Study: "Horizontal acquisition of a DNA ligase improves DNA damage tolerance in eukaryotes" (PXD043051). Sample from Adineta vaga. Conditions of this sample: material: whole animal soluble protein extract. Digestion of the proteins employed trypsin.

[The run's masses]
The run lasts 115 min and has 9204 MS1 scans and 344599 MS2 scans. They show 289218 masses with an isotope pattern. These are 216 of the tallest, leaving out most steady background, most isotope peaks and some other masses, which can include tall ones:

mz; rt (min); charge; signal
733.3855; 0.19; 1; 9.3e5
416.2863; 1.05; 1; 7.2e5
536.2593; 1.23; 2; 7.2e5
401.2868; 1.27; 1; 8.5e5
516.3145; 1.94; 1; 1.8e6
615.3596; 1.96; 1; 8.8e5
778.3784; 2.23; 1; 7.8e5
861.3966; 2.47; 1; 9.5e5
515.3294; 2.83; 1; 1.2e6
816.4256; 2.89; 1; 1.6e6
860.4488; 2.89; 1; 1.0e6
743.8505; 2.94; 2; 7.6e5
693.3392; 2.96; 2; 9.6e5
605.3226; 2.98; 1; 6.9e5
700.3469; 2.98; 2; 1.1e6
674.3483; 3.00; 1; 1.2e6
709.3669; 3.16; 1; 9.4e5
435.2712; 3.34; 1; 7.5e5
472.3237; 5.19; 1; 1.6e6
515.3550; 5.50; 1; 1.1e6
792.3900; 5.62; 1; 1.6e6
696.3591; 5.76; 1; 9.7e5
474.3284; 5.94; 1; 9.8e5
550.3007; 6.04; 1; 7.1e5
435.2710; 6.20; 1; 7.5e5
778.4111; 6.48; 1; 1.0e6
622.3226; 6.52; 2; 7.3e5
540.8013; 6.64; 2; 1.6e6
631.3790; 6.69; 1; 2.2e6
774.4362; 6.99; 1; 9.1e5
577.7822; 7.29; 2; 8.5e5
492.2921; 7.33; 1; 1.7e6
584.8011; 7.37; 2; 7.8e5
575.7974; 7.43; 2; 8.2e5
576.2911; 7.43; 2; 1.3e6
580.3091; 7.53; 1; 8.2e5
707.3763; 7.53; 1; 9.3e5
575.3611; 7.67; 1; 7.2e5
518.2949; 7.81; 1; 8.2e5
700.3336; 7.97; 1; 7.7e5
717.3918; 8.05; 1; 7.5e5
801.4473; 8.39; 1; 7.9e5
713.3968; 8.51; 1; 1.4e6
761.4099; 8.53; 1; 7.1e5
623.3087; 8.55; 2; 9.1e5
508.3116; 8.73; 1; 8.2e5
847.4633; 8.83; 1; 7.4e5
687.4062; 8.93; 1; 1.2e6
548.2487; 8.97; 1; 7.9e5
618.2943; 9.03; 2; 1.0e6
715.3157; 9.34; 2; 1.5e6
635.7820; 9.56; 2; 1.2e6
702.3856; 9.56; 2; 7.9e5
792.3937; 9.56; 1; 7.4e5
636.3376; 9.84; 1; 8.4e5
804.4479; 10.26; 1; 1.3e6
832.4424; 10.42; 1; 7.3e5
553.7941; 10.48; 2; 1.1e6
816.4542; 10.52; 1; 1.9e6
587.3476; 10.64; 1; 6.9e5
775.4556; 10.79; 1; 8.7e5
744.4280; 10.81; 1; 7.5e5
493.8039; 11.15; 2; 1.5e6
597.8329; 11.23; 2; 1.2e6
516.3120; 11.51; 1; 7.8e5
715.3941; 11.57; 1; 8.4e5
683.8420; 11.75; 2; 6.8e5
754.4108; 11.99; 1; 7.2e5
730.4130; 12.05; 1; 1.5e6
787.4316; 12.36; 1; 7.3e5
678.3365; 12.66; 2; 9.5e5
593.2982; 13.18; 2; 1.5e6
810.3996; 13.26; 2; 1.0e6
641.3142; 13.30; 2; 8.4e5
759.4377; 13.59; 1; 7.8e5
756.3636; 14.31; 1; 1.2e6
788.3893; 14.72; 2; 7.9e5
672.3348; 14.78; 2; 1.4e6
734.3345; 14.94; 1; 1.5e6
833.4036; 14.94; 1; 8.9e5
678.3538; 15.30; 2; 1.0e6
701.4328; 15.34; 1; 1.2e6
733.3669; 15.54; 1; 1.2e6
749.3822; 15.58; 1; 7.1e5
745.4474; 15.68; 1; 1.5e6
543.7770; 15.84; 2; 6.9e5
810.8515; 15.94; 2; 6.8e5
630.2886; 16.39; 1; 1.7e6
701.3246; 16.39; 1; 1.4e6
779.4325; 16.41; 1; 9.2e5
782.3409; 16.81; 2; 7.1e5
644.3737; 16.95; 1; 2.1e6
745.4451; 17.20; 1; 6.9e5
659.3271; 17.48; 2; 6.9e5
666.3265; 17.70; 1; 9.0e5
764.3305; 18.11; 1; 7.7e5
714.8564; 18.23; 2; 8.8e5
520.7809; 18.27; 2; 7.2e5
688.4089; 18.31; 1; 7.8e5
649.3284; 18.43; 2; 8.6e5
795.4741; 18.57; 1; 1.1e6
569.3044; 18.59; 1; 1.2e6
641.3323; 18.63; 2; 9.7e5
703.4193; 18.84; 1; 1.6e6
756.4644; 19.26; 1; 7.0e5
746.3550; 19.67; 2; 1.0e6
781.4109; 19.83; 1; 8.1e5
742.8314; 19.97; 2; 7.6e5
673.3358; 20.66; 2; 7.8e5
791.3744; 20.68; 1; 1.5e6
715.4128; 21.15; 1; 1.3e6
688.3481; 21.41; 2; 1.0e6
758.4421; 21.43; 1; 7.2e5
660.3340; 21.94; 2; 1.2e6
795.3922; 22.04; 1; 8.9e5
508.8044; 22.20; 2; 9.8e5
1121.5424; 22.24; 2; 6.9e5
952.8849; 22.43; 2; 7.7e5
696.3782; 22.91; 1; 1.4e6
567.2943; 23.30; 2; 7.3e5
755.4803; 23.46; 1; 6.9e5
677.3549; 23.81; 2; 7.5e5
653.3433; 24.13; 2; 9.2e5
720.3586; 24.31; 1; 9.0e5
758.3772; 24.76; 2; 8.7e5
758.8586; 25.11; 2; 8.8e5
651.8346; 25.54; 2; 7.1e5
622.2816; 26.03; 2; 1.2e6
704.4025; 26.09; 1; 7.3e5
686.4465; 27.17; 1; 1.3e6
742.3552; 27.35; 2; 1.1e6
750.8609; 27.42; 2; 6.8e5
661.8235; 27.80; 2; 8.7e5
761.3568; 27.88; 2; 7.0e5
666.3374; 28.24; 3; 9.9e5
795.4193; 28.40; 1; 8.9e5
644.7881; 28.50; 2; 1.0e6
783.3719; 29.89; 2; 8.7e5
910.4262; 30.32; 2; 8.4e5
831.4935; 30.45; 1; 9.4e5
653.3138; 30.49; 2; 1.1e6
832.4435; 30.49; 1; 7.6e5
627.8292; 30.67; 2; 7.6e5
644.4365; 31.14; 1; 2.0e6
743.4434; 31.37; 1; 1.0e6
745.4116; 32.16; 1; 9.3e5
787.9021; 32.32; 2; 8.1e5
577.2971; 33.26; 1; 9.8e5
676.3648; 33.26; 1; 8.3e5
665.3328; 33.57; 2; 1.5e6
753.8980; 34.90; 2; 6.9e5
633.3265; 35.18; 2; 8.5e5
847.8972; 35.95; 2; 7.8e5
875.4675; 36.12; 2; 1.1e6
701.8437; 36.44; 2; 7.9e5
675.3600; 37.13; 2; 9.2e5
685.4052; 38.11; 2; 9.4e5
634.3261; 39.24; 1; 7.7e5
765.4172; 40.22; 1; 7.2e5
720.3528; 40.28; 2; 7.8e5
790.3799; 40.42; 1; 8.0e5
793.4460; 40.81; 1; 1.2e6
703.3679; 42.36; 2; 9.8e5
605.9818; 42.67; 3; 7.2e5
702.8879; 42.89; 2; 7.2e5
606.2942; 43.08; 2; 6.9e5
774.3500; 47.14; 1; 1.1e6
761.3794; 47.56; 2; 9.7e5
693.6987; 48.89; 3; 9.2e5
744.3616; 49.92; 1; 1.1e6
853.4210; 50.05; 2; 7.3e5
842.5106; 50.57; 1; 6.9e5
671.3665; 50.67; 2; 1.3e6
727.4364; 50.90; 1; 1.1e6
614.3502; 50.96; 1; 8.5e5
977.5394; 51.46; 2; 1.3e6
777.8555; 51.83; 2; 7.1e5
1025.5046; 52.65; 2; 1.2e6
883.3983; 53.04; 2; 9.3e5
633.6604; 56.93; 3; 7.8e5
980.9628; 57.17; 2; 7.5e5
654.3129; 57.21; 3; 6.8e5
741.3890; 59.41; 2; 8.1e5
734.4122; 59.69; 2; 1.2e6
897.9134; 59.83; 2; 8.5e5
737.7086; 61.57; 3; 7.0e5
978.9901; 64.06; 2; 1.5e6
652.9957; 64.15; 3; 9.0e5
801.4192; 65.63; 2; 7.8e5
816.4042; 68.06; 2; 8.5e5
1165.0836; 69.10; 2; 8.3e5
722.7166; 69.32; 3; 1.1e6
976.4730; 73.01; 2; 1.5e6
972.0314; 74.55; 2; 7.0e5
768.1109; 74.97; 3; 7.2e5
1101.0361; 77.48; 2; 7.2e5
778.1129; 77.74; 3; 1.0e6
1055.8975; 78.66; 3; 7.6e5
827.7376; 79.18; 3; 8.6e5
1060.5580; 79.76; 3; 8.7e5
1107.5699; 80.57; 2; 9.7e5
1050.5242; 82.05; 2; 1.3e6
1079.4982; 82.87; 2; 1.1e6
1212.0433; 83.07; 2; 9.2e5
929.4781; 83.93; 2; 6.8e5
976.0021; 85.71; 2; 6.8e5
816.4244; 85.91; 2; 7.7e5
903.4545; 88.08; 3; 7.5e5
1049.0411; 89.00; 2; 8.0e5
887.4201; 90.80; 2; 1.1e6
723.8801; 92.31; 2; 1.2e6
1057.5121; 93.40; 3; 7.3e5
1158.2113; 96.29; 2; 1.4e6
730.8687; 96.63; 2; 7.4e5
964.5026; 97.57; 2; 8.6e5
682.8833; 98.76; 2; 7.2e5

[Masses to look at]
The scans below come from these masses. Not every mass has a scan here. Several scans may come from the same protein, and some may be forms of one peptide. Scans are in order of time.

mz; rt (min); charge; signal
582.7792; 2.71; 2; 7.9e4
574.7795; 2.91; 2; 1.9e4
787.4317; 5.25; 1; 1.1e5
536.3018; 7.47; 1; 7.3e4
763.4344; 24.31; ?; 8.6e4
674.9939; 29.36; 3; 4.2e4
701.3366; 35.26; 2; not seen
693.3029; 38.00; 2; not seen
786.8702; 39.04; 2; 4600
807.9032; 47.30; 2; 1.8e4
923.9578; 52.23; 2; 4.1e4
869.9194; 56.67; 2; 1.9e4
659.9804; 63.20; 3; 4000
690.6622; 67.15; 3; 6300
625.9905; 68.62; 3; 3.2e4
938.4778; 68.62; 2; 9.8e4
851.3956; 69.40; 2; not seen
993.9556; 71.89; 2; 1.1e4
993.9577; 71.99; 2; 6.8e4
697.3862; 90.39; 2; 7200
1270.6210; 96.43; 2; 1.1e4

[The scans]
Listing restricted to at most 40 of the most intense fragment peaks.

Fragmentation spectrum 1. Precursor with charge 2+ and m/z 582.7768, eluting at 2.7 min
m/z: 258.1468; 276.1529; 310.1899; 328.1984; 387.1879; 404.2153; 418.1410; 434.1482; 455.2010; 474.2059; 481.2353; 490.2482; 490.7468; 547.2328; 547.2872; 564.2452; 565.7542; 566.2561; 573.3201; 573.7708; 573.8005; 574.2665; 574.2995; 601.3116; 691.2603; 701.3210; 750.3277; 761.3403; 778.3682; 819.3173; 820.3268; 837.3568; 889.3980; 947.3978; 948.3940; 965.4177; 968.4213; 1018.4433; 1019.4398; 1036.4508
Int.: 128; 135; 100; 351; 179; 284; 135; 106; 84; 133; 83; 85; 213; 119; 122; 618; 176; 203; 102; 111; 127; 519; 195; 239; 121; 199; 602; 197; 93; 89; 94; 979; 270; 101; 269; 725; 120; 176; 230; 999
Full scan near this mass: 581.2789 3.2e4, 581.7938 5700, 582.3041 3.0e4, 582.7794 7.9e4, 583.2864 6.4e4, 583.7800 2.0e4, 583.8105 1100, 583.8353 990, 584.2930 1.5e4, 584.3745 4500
Peak identities: 276.1529: y2 | 404.2153: y3 | 564.2452: y4 | 750.3277: y5 | 837.3568: y6 | 965.4177: y7 | 1036.4508: y8 | 328.1984: b3 | 601.3116: b5 | 761.3403: b6 | 889.3980: b7 | 1018.4433: b8 | 258.1468: y2-18 | 387.1879: y3-17 | 820.3268: y6-17 | 947.3978: y7-18 | 948.3940: y7-17 | 474.2059: y7-18^2 | 310.1899: b3-18 | 573.7708: precursor-18^2 | 574.2665: precursor-17^2 | 418.1410: int(C[+57.0215]QE) | 434.1482: int(SWC[+57.0215])
Candidate sequences:
1. KAQSWC[+57.0215]QEK (confidence 99%)
Source protein: a variant or close relative of Uncharacterized protein (EDS130_LOCUS15700, A0A814Q6L6, Adineta ricciae)

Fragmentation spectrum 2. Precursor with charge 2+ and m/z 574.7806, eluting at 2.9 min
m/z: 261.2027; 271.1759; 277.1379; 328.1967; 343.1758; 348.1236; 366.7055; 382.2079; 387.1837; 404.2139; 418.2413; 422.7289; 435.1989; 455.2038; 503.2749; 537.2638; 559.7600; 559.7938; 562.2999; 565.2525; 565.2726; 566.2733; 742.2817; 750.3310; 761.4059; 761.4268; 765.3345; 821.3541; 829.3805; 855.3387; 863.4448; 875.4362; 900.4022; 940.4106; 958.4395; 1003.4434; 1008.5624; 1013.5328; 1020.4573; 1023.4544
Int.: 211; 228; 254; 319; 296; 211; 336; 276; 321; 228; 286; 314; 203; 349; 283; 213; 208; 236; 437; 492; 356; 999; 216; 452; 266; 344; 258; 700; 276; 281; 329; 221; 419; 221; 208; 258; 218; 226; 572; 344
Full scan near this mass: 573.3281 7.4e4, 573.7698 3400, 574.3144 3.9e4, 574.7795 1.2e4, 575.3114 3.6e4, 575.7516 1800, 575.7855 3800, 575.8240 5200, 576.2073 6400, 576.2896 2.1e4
Peak identities: 404.2139: y3 | 750.3310: y5 | 821.3541: y6 | 1020.4573: y8 | 328.1967: b3 | 387.1837: y3-17 | 1003.4434: y8-17 | 382.2079: b4-17 | 566.2733: precursor-17^2
Candidate sequences:
1. KAQAWC[+57.0215]QEK (confidence 60%)
Source protein: Uncharacterized protein (EDS130_LOCUS15700, A0A814Q6L6, Adineta ricciae), if the peptide is right

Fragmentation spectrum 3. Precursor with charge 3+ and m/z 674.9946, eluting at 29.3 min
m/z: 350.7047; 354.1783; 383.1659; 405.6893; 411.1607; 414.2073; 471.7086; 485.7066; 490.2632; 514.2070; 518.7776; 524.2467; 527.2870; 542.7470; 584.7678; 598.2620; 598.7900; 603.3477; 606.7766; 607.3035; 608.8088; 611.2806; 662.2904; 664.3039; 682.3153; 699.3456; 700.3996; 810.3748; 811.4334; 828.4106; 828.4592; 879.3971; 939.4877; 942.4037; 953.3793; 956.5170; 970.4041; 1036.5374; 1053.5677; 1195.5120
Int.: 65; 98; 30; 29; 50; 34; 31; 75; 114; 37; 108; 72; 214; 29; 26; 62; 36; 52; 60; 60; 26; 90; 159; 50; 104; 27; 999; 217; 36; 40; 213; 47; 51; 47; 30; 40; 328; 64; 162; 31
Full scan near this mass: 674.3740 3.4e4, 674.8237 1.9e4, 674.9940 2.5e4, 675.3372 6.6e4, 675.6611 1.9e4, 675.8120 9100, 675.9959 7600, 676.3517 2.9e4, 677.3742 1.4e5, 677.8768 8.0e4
Peak identities: nothing assigned
Candidate sequences: none found

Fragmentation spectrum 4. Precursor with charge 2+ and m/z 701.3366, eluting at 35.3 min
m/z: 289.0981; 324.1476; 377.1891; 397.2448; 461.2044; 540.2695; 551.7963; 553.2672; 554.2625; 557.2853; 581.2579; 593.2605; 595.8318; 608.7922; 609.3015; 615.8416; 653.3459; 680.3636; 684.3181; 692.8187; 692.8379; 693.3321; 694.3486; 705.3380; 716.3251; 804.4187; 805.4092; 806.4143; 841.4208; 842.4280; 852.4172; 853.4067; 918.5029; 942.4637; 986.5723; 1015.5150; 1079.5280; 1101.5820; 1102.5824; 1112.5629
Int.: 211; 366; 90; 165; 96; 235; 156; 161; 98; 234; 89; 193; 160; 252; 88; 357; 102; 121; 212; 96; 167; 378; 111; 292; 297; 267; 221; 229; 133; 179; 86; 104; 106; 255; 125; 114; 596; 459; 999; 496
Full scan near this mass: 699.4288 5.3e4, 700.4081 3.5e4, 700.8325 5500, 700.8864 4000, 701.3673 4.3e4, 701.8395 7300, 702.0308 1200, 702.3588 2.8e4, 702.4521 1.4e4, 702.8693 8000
Peak identities: nothing assigned
Candidate sequences: unidentified

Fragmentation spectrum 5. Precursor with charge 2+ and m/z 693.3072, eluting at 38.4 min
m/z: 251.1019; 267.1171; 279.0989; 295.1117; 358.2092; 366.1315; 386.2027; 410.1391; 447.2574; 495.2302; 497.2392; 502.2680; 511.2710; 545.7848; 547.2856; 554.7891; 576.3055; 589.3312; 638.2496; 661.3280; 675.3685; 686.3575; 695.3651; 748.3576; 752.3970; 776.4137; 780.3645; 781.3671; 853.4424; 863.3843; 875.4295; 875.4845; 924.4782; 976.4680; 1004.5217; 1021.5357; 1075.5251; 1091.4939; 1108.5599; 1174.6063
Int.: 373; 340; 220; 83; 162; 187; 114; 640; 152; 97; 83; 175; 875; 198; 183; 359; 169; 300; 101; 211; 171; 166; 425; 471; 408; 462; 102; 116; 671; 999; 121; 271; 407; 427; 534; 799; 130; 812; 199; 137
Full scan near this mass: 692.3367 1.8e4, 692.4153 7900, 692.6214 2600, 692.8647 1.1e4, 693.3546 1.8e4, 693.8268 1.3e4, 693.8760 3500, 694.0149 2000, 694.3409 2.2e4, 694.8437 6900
Peak identities: 547.2856: y5 | 661.3280: y6 | 748.3576: y7 | 863.3843: y8 | 976.4680: y9 | 1091.4939: y10 | 295.1117: b2 | 410.1391: b3 | 638.2496: b5 | 386.2027: y3-17 | 267.1171: a2
Candidate sequences:
1. MYDIDSNGSIDR (confidence 99%)
Source protein: EF-hand domain-containing protein (EDS130_LOCUS5979, A0A813U4T6, Adineta ricciae)

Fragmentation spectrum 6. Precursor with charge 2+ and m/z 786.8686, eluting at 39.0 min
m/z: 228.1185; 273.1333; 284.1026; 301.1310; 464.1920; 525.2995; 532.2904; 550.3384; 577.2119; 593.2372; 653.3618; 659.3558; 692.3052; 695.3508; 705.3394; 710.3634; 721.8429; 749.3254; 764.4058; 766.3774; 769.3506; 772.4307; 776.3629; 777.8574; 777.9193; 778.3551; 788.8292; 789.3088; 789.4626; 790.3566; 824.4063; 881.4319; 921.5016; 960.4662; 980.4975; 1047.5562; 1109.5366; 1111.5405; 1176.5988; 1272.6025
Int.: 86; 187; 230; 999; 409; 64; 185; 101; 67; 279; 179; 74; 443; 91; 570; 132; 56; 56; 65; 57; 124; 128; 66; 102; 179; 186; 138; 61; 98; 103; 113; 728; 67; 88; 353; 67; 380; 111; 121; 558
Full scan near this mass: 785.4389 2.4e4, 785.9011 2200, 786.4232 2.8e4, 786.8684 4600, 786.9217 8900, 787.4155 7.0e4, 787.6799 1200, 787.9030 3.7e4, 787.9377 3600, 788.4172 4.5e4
Peak identities: 550.3384: y4 | 710.3634: y5 | 824.4063: y6 | 881.4319: y7 | 980.4975: y8 | 1109.5366: y9 | 1272.6025: y10 | 705.3394: y11^2 | 301.1310: b2 | 464.1920: b3 | 593.2372: b4 | 692.3052: b5 | 749.3254: b6 | 273.1333: a2 | 777.8574: precursor-18^2 | 778.3551: precursor-17^2
Candidate sequences:
1. YHYEVGNC[+57.0215]YVLR (confidence 99%)
Source protein: TIP41-like protein (EDS130_LOCUS12597, A0A814NAA7, Adineta ricciae)

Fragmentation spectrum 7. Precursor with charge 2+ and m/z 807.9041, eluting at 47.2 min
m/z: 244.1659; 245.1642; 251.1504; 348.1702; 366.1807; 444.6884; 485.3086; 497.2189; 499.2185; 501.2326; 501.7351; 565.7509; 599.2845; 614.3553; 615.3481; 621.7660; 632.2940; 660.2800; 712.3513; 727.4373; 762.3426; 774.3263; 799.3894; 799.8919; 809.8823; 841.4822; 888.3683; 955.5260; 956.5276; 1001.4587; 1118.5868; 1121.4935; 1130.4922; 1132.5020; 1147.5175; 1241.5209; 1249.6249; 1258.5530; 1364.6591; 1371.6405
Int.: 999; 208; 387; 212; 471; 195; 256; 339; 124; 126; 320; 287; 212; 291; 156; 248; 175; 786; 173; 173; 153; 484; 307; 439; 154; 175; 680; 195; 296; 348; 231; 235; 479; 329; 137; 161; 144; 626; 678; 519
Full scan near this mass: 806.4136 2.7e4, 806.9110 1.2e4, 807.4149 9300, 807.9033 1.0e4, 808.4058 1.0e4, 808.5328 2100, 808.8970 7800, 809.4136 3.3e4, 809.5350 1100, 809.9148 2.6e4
Peak identities: nothing assigned
Candidate sequences: unknown

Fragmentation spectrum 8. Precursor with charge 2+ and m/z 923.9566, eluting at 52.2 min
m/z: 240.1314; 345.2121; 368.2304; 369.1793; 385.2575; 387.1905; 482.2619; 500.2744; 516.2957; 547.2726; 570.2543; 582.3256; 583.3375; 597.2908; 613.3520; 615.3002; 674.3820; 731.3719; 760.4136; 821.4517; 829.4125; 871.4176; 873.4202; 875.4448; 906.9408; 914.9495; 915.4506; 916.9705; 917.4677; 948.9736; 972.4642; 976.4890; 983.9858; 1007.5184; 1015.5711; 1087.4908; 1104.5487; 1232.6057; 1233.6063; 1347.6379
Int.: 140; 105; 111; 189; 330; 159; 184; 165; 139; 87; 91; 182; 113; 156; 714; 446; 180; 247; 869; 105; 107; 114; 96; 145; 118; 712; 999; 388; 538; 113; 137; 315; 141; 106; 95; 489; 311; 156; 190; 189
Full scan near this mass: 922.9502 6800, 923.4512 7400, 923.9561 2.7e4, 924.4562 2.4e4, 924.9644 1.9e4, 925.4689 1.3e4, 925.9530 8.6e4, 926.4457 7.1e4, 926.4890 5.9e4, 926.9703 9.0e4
Peak identities: nothing assigned
Candidate sequences: unknown

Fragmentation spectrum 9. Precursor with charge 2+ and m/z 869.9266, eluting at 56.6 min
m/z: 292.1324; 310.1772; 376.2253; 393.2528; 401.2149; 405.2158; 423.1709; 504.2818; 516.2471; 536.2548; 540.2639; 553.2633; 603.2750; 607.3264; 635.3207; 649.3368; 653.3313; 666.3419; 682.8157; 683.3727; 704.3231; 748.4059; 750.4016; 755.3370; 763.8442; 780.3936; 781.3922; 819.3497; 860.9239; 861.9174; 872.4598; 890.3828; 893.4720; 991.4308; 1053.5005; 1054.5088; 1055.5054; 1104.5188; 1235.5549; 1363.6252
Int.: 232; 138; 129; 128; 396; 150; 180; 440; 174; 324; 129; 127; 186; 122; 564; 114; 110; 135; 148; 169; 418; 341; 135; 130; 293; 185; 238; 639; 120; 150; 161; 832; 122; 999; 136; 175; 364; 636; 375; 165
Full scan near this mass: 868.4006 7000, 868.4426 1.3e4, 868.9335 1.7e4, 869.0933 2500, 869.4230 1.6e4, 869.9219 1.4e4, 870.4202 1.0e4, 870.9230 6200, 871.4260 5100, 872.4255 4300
Peak identities: 401.2149: y3 | 516.2471: y4 | 603.2750: y5 | 704.3231: y6 | 819.3497: y7 | 890.3828: y8 | 991.4308: y9 | 1104.5188: y10 | 1235.5549: y11 | 1363.6252: y12 | 763.8442: y13^2 | 376.2253: b3 | 504.2818: b4 | 635.3207: b5 | 748.4059: b6 | 755.3370: y13-17^2 | 607.3264: a5 | 860.9239: precursor-18^2 | 405.2158: int(LYQ) | 423.1709: int(YQM) | 536.2548: int(LYQM)
Candidate sequences:
1. VLYQMLTADTSDPER (confidence 99%)
Source protein: EF-hand domain-containing protein (EDS130_LOCUS5979, A0A813U4T6, Adineta ricciae)

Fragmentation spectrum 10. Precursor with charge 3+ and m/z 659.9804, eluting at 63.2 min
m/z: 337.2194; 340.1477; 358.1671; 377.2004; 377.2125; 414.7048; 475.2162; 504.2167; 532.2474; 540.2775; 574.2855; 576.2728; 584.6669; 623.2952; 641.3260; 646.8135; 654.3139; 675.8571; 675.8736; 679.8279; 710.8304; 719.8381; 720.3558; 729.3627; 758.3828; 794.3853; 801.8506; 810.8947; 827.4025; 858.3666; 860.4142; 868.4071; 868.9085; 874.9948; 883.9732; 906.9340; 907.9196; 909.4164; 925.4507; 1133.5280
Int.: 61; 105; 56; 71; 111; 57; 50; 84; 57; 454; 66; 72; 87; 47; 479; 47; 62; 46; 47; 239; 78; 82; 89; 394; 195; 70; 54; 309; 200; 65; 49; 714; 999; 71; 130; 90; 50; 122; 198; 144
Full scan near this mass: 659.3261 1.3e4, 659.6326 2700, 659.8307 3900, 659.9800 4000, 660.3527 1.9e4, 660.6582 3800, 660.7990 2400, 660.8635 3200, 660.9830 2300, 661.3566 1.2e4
Peak identities: nothing assigned
Candidate sequences: no confident match

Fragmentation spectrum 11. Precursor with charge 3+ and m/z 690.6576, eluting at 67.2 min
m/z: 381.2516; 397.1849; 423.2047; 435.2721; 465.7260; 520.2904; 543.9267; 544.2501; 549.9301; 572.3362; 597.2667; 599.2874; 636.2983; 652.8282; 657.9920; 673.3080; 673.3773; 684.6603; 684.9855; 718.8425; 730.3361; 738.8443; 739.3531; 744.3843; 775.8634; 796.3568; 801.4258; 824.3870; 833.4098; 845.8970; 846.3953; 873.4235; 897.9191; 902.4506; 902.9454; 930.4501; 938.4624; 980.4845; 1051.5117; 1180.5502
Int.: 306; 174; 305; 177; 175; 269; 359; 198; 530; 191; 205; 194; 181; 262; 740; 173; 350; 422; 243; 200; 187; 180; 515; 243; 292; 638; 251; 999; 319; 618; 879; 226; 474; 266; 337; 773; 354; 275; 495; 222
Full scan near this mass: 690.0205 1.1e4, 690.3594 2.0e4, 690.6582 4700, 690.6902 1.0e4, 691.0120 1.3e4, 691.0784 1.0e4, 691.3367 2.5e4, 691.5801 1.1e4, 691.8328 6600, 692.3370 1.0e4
Peak identities: 435.2721: y3 | 572.3362: y4 | 673.3773: y5 | 833.4098: y6 | 980.4845: y7 | 1051.5117: y8 | 1180.5502: y9 | 718.8425: y12^2 | 775.8634: y13^2 | 824.3870: y14^2 | 549.9301: y14^3 | 897.9191: y15^2 | 423.2047: b3 | 673.3080: b6-18 | 684.6603: precursor-18^3 | 684.9855: precursor-17^3 | 397.1849: int(PNGQ) | 597.2667: int(PNGQAE)
Candidate sequences:
1. QFFPNGQAEAFC[+57.0215]THIFR (confidence 99%)
Source protein: EF-hand domain-containing protein (EDS130_LOCUS5979, A0A813U4T6, Adineta ricciae)

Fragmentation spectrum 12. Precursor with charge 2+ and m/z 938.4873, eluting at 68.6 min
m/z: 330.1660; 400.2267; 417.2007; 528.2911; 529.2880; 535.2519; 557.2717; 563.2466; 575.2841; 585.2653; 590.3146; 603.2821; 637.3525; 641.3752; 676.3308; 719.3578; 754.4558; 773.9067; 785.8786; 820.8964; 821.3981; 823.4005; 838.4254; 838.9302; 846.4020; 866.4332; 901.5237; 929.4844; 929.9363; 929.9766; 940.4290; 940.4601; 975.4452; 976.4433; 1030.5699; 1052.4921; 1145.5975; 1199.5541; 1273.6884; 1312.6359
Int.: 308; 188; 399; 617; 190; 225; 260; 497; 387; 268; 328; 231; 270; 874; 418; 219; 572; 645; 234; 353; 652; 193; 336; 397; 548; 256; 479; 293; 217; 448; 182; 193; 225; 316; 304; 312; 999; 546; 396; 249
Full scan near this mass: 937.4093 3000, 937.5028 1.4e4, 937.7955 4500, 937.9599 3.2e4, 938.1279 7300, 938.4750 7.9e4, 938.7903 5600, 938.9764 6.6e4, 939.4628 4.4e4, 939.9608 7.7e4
Peak identities: 400.2267: y4 | 528.2911: y5 | 641.3752: y6 | 754.4558: y7 | 901.5237: y8 | 1030.5699: y9 | 1145.5975: y10 | 1273.6884: y11 | 637.3525: y11^2 | 773.9067: y13^2 | 838.4254: y14^2 | 330.1660: b3 | 417.2007: b4 | 603.2821: b5 | 846.4020: b7 | 975.4452: b8 | 585.2653: b5-18 | 575.2841: a5 | 929.4844: precursor-18^2 | 929.9766: precursor-17^2 | 838.9302: y14^2 M+1
Candidate sequences:
1. SLESWKDEFLIQAGPR (confidence 99%)
Source protein: Uncharacterized protein (EDS130_LOCUS15700, A0A814Q6L6, Adineta ricciae)

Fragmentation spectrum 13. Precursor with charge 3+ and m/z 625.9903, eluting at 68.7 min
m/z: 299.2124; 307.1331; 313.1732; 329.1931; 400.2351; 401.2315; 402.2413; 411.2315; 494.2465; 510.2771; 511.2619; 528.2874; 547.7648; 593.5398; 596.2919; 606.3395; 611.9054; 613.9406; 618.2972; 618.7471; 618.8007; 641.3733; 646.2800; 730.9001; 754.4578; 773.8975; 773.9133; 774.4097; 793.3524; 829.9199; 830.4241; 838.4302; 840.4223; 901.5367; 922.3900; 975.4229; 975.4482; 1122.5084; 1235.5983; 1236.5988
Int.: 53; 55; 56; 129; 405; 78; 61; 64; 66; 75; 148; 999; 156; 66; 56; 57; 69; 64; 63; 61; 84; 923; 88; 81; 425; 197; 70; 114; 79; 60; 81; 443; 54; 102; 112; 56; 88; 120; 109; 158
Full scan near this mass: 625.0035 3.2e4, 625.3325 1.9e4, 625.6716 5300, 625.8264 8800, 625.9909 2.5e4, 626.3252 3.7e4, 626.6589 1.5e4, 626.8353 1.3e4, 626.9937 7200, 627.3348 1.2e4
Same neutral mass as scan 12, in a different charge state and at about the same time. Shared peaks include scan 12's b8, y4, y5, y6, y7, y8, y13^2 and y14^2.
Peak identities: 329.1931: y3 | 400.2351: y4 | 528.2874: y5 | 641.3733: y6 | 754.4578: y7 | 901.5367: y8 | 773.8975: y13^2 | 838.4302: y14^2 | 975.4482: b8 | 1122.5084: b9 | 1235.5983: b10 | 618.2972: b10^2 | 511.2619: y5-17 | 829.9199: y14-17^2 | 618.8007: b10^2 M+1 | 830.4241: y14-17^2 M+1 | 1236.5988: b10 M+1
Candidate sequences:
1. SLESWKDEFLIQAGPR (confidence 99%)
Source protein: Uncharacterized protein (EDS130_LOCUS15700, A0A814Q6L6, Adineta ricciae)

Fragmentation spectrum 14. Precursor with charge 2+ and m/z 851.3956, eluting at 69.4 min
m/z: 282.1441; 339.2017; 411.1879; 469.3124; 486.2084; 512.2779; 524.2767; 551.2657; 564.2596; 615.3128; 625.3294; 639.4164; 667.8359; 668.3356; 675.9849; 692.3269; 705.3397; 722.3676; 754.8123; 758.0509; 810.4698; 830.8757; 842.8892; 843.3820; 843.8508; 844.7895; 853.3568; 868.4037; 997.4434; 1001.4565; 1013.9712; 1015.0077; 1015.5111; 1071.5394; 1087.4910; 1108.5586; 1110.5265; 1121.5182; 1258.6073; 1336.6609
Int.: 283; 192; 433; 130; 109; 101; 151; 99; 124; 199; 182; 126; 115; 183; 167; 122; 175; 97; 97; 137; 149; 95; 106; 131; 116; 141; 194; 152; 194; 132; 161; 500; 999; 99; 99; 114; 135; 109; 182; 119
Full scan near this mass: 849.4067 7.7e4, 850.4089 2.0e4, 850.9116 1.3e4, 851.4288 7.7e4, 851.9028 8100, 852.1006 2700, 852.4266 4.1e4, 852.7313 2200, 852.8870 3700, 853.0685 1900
Peak identities: 524.2767: y4 | 625.3294: y5 | 868.4037: y7 | 997.4434: y8 | 1110.5265: y9 | 705.3397: b6 | 842.8892: precursor-17^2
Candidate sequences:
1. SDLEFLEENTEFTK (confidence 90%)
Source protein: EF-hand domain-containing protein (EDS130_LOCUS5979, A0A813U4T6, Adineta ricciae)

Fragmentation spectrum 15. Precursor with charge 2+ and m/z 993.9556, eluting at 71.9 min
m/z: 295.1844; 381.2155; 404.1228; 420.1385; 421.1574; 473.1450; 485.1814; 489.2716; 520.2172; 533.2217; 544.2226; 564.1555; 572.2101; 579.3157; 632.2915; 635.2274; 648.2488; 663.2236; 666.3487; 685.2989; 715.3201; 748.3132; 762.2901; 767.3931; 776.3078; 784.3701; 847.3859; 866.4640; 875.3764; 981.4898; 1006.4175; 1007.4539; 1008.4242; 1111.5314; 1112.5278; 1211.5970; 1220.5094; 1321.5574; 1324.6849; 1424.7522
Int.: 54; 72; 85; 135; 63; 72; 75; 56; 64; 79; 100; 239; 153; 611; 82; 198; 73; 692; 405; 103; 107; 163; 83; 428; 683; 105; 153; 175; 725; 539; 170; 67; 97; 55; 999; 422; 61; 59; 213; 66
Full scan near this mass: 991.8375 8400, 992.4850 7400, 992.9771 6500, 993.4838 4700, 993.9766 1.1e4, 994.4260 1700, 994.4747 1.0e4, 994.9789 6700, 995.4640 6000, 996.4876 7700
Peak identities: 381.2155: y3 | 579.3157: y5 | 666.3487: y6 | 767.3931: y7 | 866.4640: y8 | 981.4898: y9 | 1112.5278: y10 | 1211.5970: y11 | 1324.6849: y12 | 404.1228: b4 | 564.1555: b5 | 663.2236: b6 | 776.3078: b7 | 875.3764: b8 | 1006.4175: b9 | 1220.5094: b11 | 1321.5574: b12 | 635.2274: a6 | 748.3132: a7 | 847.3859: a8 | 420.1385: int(C[+57.0215]C[+57.0215]V) | 533.2217: int(C[+57.0215]C[+57.0215]VL)
Candidate sequences:
1. GADC[+57.0215]C[+57.0215]VLVMDVTSPTSFK (confidence 99%)
Source protein: Uncharacterized protein (EDS130_LOCUS15700, A0A814Q6L6, Adineta ricciae)

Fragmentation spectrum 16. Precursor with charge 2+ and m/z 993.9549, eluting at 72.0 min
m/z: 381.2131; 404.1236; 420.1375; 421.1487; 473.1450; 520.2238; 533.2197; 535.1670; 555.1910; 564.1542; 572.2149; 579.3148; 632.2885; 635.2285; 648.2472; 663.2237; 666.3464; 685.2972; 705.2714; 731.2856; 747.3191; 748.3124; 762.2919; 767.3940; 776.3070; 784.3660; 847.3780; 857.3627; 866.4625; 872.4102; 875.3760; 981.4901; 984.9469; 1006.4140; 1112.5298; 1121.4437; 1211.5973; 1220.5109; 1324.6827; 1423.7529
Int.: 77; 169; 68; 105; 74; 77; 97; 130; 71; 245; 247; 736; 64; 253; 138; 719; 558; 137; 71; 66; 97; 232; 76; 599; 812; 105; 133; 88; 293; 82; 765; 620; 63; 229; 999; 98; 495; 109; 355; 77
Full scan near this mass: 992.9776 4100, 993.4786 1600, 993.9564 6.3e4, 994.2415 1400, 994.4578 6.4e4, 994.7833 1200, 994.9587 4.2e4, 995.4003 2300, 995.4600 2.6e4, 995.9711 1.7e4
Same precursor as scan 15 and at about the same time. Recurring here: scan 15's y5, y6, y7, y8, y9, y10, y11 and y12.
Peak identities: 381.2131: y3 | 579.3148: y5 | 666.3464: y6 | 767.3940: y7 | 866.4625: y8 | 981.4901: y9 | 1112.5298: y10 | 1211.5973: y11 | 1324.6827: y12 | 1423.7529: y13 | 872.4102: y15^2 | 404.1236: b4 | 564.1542: b5 | 663.2237: b6 | 776.3070: b7 | 875.3760: b8 | 1006.4140: b9 | 1121.4437: b10 | 1220.5109: b11 | 857.3627: b8-18 | 635.2285: a6 | 748.3124: a7 | 847.3780: a8 | 984.9469: precursor-18^2 | 420.1375: int(C[+57.0215]C[+57.0215]V) | 533.2197: int(C[+57.0215]C[+57.0215]VL) | 535.1670: int(DC[+57.0215]C[+57.0215]V)
Candidate sequences:
1. GADC[+57.0215]C[+57.0215]VLVMDVTSPTSFK (confidence 99%)
Source protein: Uncharacterized protein (EDS130_LOCUS15700, A0A814Q6L6, Adineta ricciae)

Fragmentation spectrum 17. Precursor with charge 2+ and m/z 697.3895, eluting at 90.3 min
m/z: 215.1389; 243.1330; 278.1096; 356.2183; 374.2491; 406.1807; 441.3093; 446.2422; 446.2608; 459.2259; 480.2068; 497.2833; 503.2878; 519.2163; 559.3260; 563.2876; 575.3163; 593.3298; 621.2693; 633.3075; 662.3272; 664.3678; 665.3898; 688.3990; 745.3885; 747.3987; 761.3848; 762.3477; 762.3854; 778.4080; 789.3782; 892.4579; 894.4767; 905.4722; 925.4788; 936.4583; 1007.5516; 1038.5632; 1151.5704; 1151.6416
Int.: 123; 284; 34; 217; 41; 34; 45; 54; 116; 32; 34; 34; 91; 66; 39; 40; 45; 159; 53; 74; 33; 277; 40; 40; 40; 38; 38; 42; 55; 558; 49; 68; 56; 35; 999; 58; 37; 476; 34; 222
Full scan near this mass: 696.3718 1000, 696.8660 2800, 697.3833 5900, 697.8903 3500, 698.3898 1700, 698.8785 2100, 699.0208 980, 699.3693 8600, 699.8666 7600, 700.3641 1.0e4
Peak identities: 446.2608: y4 | 593.3298: y5 | 664.3678: y6 | 778.4080: y7 | 925.4788: y8 | 1038.5632: y9 | 1151.6416: y10 | 243.1330: b2 | 356.2183: b3 | 575.3163: y5-18 | 761.3848: y7-17 | 215.1389: a2 | 446.2422: int(IFNA) | 503.2878: int(EIIF)
Candidate sequences:
1. LEIIFNAFDALK (confidence 99%)
Source protein: TIP41-like protein (EDS130_LOCUS12597, A0A814NAA7, Adineta ricciae)

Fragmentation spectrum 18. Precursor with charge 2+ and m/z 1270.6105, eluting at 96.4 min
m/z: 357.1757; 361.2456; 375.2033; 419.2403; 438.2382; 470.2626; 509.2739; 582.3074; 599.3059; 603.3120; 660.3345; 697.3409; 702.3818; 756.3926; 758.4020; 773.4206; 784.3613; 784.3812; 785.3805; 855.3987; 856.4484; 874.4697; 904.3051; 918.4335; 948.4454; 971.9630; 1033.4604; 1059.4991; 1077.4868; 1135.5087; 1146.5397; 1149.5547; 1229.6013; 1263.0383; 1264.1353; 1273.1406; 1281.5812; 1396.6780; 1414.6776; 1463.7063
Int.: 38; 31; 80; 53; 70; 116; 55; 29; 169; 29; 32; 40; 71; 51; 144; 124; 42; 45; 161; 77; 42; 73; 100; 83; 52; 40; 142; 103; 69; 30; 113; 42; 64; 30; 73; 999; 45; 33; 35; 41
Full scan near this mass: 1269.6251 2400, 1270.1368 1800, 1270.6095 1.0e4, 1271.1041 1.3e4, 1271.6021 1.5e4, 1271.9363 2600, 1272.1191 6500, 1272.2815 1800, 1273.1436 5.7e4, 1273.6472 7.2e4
Peak identities: 361.2456: y3 | 758.4020: y7 | 918.4335: y8 | 1033.4604: y9 | 1146.5397: y10 | 1463.7063: y13 | 357.1757: b3 | 470.2626: b4 | 599.3059: b5 | 785.3805: b6 | 948.4454: b7 | 1077.4868: b8 | 1281.5812: b10
Candidate sequences:
1. DQIIEWYEGFILDC[+57.0215]PNGELTK (confidence 99%)
Source protein: EF-hand domain-containing protein (EDS130_LOCUS5979, A0A813U4T6, Adineta ricciae)

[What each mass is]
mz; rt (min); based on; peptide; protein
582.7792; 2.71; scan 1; KAQSWC[+57.0215]QEK; a variant or close relative of Uncharacterized protein (A0A814Q6L6)
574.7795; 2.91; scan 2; KAQAWC[+57.0215]QEK (uncertain); Uncharacterized protein (A0A814Q6L6), if the peptide is right
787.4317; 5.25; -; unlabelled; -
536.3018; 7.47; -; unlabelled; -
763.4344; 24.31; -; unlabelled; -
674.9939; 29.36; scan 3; unlabelled; -
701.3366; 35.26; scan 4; unlabelled; -
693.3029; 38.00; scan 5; MYDIDSNGSIDR; EF-hand domain-containing protein (A0A813U4T6)
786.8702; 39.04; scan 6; YHYEVGNC[+57.0215]YVLR; TIP41-like protein (A0A814NAA7)
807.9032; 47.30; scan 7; unlabelled; -
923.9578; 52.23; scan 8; unlabelled; -
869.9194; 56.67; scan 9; VLYQMLTADTSDPER; EF-hand domain-containing protein (A0A813U4T6)
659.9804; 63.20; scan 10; unlabelled; -
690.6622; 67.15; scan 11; QFFPNGQAEAFC[+57.0215]THIFR; EF-hand domain-containing protein (A0A813U4T6)
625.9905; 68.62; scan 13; SLESWKDEFLIQAGPR; Uncharacterized protein (A0A814Q6L6)
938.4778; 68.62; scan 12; SLESWKDEFLIQAGPR; Uncharacterized protein (A0A814Q6L6)
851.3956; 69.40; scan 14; SDLEFLEENTEFTK; EF-hand domain-containing protein (A0A813U4T6)
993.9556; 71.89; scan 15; GADC[+57.0215]C[+57.0215]VLVMDVTSPTSFK; Uncharacterized protein (A0A814Q6L6)
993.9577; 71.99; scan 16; GADC[+57.0215]C[+57.0215]VLVMDVTSPTSFK; Uncharacterized protein (A0A814Q6L6)
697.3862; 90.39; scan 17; LEIIFNAFDALK; TIP41-like protein (A0A814NAA7)
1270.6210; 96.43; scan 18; DQIIEWYEGFILDC[+57.0215]PNGELTK; EF-hand domain-containing protein (A0A813U4T6)

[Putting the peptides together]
- Scans 1, 12, 13, 15 and 16: 3 peptides of Uncharacterized protein (EDS130_LOCUS15700, A0A814Q6L6, Adineta ricciae) or of its close relatives. Scan 2 may belong here too.
- Scans 5, 9, 11, 14 and 18: 5 peptides of EF-hand domain-containing protein (EDS130_LOCUS5979, A0A813U4T6, Adineta ricciae). These scans cover residues 13-47, 56-72, 109-120 and 189-203 of its 203 residues.
- Scans 6 and 17: 2 peptides of TIP41-like protein (EDS130_LOCUS12597, A0A814NAA7, Adineta ricciae). These scans cover residues 61-72 and 202-213 of its 259 residues.